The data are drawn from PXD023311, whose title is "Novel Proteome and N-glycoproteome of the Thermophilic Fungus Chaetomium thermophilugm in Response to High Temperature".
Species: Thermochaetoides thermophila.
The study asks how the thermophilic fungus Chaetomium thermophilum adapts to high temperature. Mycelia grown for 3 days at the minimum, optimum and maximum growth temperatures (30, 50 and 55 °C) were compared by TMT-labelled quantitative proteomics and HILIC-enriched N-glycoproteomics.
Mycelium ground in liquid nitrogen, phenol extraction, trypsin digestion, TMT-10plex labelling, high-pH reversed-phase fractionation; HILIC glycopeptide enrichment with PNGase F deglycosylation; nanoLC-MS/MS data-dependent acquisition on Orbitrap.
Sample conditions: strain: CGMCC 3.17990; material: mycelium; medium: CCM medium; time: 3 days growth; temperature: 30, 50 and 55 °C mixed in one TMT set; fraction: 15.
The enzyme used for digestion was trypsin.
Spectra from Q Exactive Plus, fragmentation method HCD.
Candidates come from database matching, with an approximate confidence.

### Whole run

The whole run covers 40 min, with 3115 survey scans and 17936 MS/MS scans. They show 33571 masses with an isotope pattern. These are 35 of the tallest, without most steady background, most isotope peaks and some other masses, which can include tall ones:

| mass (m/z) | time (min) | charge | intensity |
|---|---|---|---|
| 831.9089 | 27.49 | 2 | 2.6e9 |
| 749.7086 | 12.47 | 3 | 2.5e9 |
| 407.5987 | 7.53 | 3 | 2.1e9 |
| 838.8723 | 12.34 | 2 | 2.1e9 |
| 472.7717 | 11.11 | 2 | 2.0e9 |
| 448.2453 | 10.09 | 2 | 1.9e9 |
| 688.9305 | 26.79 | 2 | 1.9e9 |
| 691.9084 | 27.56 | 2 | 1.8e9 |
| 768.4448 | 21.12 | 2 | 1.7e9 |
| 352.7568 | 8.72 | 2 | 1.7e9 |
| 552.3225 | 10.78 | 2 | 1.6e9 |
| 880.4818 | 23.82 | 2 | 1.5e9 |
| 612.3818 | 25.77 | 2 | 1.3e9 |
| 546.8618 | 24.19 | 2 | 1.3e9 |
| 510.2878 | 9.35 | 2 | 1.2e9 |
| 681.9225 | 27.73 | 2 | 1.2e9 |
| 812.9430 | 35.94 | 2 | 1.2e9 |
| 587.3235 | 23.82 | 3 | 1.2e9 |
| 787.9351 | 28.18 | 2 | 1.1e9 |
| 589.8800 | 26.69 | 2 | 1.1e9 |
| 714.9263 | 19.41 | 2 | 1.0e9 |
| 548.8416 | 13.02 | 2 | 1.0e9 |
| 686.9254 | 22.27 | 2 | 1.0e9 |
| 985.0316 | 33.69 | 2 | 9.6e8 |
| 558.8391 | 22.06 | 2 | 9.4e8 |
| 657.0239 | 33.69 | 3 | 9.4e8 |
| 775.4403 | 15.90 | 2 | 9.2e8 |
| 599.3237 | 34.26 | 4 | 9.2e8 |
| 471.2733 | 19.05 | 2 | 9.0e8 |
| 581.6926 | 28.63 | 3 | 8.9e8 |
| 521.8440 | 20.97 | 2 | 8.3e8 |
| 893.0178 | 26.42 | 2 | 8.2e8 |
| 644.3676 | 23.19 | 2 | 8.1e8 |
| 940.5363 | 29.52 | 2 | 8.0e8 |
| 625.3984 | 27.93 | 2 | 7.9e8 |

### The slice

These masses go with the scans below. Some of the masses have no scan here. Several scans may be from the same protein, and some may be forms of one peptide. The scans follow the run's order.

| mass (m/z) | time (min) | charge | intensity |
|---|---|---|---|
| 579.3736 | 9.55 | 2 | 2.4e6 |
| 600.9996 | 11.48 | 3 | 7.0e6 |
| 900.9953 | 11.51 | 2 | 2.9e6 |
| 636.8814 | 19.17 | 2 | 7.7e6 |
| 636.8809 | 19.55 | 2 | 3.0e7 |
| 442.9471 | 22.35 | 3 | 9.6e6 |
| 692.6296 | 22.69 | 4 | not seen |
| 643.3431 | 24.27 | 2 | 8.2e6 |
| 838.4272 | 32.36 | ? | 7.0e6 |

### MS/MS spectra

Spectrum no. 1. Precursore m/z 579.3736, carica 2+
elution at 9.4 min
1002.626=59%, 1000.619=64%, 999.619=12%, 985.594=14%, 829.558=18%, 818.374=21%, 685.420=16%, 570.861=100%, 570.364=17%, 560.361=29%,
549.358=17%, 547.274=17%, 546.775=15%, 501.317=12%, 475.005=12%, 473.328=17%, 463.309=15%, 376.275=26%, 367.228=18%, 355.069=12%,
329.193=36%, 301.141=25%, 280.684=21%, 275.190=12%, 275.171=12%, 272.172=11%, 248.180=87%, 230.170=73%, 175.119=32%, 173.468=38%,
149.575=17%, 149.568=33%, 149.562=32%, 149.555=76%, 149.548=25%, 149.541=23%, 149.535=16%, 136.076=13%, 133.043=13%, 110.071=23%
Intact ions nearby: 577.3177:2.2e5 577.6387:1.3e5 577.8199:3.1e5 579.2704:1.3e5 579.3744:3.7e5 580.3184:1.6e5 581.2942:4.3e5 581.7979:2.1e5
Peptide call: no reliable match

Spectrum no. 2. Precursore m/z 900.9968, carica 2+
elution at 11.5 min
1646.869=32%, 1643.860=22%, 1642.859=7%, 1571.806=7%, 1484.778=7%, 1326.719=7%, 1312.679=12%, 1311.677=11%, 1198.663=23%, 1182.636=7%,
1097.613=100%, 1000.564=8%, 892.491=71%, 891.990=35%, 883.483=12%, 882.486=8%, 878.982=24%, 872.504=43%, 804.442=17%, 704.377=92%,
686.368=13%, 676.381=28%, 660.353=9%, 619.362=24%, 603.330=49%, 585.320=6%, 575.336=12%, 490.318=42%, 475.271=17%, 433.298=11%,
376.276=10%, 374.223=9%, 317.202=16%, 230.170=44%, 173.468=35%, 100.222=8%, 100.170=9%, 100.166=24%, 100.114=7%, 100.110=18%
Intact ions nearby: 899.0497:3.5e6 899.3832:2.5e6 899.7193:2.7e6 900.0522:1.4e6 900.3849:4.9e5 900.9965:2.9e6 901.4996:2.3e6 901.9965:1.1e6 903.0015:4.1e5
Peptide call: (tmt)-SGTQTPVPGQEGGK(tmt) - firm
From: SRP9 domain-containing protein (CTHT_0071070, G0SFJ6, Chaetomium thermophilum)
Ion assignments:
1646.869=32% ?, 1643.860=22% ?, 1642.859=7% ?, 1571.806=7% ?, 1484.778=7% y13, 1326.719=7% y11, 1312.679=12% b11 iso1, 1311.677=11% b11, 1198.663=23% y10, 1182.636=7% b10,
1097.613=100% y9, 1000.564=8% y8, 892.491=71% parent-NH3++, 891.990=35% parent-H2O++, 883.483=12% ?, 882.486=8% b7-H2O, 878.982=24% ?, 872.504=43% ?, 804.442=17% y6, 704.377=92% b5,
686.368=13% b5-H2O, 676.381=28% a5, 660.353=9% ?, 619.362=24% y4, 603.330=49% b4, 585.320=6% b4-H2O, 575.336=12% a4, 490.318=42% y3, 475.271=17% b3, 433.298=11% y2,
376.276=10% y1, 374.223=9% b2, 317.202=16% b1, 230.170=44% whole tag, 173.468=35% ?, 100.222=8% ?, 100.170=9% ?, 100.166=24% ?, 100.114=7% ?, 100.110=18% ?

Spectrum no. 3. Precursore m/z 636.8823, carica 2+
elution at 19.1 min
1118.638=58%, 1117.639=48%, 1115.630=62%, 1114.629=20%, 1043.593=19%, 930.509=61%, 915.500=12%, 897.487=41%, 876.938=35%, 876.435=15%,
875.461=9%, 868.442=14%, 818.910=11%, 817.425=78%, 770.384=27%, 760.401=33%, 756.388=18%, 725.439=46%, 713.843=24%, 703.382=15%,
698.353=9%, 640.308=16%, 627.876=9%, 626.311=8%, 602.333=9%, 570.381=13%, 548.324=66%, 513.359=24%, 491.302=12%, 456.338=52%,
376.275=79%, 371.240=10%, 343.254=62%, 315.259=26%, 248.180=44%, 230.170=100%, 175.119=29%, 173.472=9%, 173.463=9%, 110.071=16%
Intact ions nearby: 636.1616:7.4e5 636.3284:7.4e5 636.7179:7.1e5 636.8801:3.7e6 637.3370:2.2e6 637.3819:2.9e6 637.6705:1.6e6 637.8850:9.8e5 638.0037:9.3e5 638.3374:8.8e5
Peptide call: (tmt)-LLGPN(deam)GDK(tmt) - firm
From: Ribonuclease III-like protein (CTHT_0050320, G0SCV2, Chaetomium thermophilum)
Ion assignments:
1118.638=58% ?, 1117.639=48% ?, 1115.630=62% ?, 1114.629=20% ?, 1043.593=19% ?, 930.509=61% y7, 915.500=12% ?, 897.487=41% b7, 876.938=35% ?, 876.435=15% ?,
875.461=9% ?, 868.442=14% ?, 818.910=11% ?, 817.425=78% y6, 770.384=27% ?, 760.401=33% y5, 756.388=18% ?, 725.439=46% b5, 713.843=24% ?, 703.382=15% ?,
698.353=9% ?, 640.308=16% ?, 627.876=9% parent-H2O++, 626.311=8% ?, 602.333=9% ?, 570.381=13% ?, 548.324=66% y3, 513.359=24% b3, 491.302=12% y2, 456.338=52% b2,
376.275=79% y1, 371.240=10% ?, 343.254=62% b1, 315.259=26% a1, 248.180=44% ?, 230.170=100% whole tag, 175.119=29% ?, 173.472=9% ?, 173.463=9% ?, 110.071=16% ?

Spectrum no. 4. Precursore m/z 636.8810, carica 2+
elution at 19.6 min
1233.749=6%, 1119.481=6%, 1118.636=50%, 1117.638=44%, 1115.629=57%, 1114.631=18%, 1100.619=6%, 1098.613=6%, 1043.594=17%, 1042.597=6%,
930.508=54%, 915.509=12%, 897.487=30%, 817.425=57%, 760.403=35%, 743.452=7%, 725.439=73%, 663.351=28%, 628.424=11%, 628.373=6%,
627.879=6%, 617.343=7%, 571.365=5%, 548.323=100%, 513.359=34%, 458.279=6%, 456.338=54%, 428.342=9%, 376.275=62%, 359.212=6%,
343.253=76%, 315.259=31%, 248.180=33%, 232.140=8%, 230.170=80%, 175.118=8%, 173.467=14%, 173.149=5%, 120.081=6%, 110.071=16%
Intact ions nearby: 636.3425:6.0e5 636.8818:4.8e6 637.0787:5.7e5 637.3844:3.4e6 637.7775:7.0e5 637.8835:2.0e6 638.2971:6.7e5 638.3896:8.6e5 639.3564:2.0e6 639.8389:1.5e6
Same precursor as scan 3. Recurring here: scan 3's b3, b5, b7, y1, y3, y5, y6 and y7.
Peptide call: (tmt)-LLGPN(deam)GDK(tmt) - firm
From: Ribonuclease III-like protein (CTHT_0050320, G0SCV2, Chaetomium thermophilum)
Ion assignments:
1233.749=6% ?, 1119.481=6% ?, 1118.636=50% ?, 1117.638=44% ?, 1115.629=57% ?, 1114.631=18% ?, 1100.619=6% ?, 1098.613=6% ?, 1043.594=17% ?, 1042.597=6% ?,
930.508=54% y7, 915.509=12% ?, 897.487=30% b7, 817.425=57% y6, 760.403=35% y5, 743.452=7% ?, 725.439=73% b5, 663.351=28% y4, 628.424=11% ?, 628.373=6% parent-NH3++,
627.879=6% parent-H2O++, 617.343=7% ?, 571.365=5% ?, 548.323=100% y3, 513.359=34% b3, 458.279=6% ?, 456.338=54% b2, 428.342=9% a2, 376.275=62% y1, 359.212=6% ?,
343.253=76% b1, 315.259=31% a1, 248.180=33% ?, 232.140=8% ?, 230.170=80% whole tag, 175.118=8% ?, 173.467=14% ?, 173.149=5% ?, 120.081=6% ?, 110.071=16% ?

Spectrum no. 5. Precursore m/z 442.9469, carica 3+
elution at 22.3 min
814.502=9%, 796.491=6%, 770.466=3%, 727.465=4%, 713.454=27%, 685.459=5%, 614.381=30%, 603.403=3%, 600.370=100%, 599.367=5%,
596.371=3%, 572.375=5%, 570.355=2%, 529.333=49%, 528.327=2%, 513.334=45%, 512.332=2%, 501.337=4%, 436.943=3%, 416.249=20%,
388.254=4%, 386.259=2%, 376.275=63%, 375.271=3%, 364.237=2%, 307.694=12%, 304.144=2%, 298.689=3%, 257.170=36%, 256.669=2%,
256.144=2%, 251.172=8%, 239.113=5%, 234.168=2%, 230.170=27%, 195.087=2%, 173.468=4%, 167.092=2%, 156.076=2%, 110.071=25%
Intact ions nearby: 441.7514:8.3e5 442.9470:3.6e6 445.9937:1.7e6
Peptide call: (tmt)-WLAITHK(tmt) - firm
From: Ribonuclease III-like protein (CTHT_0050320, G0SCV2, Chaetomium thermophilum)
Ion assignments:
814.502=9% b5, 796.491=6% b5-H2O, 770.466=3% ?, 727.465=4% y4, 713.454=27% b4, 685.459=5% a4, 614.381=30% y3, 603.403=3% ?, 600.370=100% b3, 599.367=5% ?,
596.371=3% y3-H2O, 572.375=5% a3, 570.355=2% ?, 529.333=49% b2, 528.327=2% ?, 513.334=45% y2, 512.332=2% ?, 501.337=4% a2, 436.943=3% parent-H2O+++, 416.249=20% b1,
388.254=4% a1, 386.259=2% ?, 376.275=63% y1, 375.271=3% ?, 364.237=2% y4++, 307.694=12% y3++, 304.144=2% ?, 298.689=3% y3-H2O++, 257.170=36% y2++, 256.669=2% ?,
256.144=2% ?, 251.172=8% ?, 239.113=5% TH internal, 234.168=2% ?, 230.170=27% whole tag, 195.087=2% ?, 173.468=4% ?, 167.092=2% ?, 156.076=2% ?, 110.071=25% H immonium

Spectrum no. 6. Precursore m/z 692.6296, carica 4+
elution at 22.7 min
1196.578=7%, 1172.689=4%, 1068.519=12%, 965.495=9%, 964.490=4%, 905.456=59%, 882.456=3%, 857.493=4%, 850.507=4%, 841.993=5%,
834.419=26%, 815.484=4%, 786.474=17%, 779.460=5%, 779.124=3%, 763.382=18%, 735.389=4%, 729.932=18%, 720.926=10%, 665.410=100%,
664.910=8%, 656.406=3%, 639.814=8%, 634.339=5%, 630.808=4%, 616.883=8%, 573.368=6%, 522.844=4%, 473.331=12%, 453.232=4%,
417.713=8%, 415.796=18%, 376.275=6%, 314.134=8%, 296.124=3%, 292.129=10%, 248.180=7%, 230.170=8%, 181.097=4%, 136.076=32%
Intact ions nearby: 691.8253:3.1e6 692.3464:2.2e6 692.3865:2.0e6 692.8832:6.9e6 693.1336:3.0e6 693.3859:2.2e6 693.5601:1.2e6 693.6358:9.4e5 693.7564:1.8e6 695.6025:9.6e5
Peptide call: (tmt)-QFEEAAYQLEPSTVDK(tmt)PK(tmt) - firm
From: Peptidyl-prolyl cis-trans isomerase (CTHT_0070070, G0SHH8, Chaetomium thermophilum)
Ion assignments:
1196.578=7% b8, 1172.689=4% ?, 1068.519=12% b7, 965.495=9% ?, 964.490=4% ?, 905.456=59% b6, 882.456=3% ?, 857.493=4% PSTVDK(tmt) internal, 850.507=4% y11++, 841.993=5% y11-NH3++,
834.419=26% b5, 815.484=4% ?, 786.474=17% y10++, 779.460=5% ?, 779.124=3% ?, 763.382=18% b4, 735.389=4% a4, 729.932=18% y9++, 720.926=10% y9-H2O++, 665.410=100% y8++,
664.910=8% ?, 656.406=3% y8-H2O++, 639.814=8% ?, 634.339=5% b3, 630.808=4% ?, 616.883=8% y7++, 573.368=6% y6++, 522.844=4% y5++, 473.331=12% y2, 453.232=4% ?,
417.713=8% ?, 415.796=18% y3++, 376.275=6% y1, 314.134=8% EPS internal, 296.124=3% EPS-H2O internal, 292.129=10% YQ internal, 248.180=7% ?, 230.170=8% whole tag, 181.097=4% ?, 136.076=32% Y immonium

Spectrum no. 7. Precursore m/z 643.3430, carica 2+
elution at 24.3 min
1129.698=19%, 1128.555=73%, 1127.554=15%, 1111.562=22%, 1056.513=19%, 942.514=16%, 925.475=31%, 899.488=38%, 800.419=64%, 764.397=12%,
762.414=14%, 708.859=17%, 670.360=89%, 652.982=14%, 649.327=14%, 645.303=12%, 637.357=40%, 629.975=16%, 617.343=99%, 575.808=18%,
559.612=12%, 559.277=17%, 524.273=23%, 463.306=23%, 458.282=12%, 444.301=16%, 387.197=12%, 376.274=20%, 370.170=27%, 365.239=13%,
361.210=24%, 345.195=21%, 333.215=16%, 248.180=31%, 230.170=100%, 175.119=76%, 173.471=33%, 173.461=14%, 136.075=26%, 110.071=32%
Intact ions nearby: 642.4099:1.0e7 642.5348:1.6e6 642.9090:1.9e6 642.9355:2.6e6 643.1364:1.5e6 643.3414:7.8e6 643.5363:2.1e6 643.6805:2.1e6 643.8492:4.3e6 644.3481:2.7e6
Peptide call: (tmt)-MYIYVPDR - firm
From: Carboxylic ester hydrolase (CTHT_0055310, G0SBZ2, Chaetomium thermophilum)
Ion assignments:
1129.698=19% ?, 1128.555=73% ?, 1127.554=15% ?, 1111.562=22% b7, 1056.513=19% ?, 942.514=16% ?, 925.475=31% y7, 899.488=38% b5, 800.419=64% b4, 764.397=12% ?,
762.414=14% y6, 708.859=17% ?, 670.360=89% ?, 652.982=14% ?, 649.327=14% y5, 645.303=12% ?, 637.357=40% b3, 629.975=16% ?, 617.343=99% ?, 575.808=18% ?,
559.612=12% ?, 559.277=17% ?, 524.273=23% b2, 463.306=23% ?, 458.282=12% ?, 444.301=16% ?, 387.197=12% y3, 376.274=20% ?, 370.170=27% y3-NH3, 365.239=13% ?,
361.210=24% b1, 345.195=21% ?, 333.215=16% a1, 248.180=31% ?, 230.170=100% whole tag, 175.119=76% y1, 173.471=33% ?, 173.461=14% ?, 136.075=26% Y immonium, 110.071=32% ?

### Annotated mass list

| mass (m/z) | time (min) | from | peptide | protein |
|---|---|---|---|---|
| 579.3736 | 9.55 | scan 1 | not assigned | - |
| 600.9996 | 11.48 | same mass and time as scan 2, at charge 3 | (tmt)-SGTQTPVPGQEGGK(tmt) | SRP9 domain-containing protein (G0SFJ6) |
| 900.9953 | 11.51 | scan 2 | (tmt)-SGTQTPVPGQEGGK(tmt) | SRP9 domain-containing protein (G0SFJ6) |
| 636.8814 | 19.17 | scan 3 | (tmt)-LLGPN(deam)GDK(tmt) | Ribonuclease III-like protein (G0SCV2) |
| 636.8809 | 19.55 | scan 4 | (tmt)-LLGPN(deam)GDK(tmt) | Ribonuclease III-like protein (G0SCV2) |
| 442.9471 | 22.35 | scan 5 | (tmt)-WLAITHK(tmt) | Ribonuclease III-like protein (G0SCV2) |
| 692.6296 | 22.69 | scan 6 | (tmt)-QFEEAAYQLEPSTVDK(tmt)PK(tmt) | Peptidyl-prolyl cis-trans isomerase (G0SHH8) |
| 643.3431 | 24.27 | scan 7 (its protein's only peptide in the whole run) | (tmt)-MYIYVPDR | Carboxylic ester hydrolase (G0SBZ2) (rests on one peptide) |
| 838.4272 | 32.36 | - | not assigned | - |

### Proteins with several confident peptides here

- Scans 3, 4 and 5: 2 peptides of Ribonuclease III-like protein (CTHT_0050320, G0SCV2, Chaetomium thermophilum). These scans cover residues 106-113 and 121-127 of its 539 residues.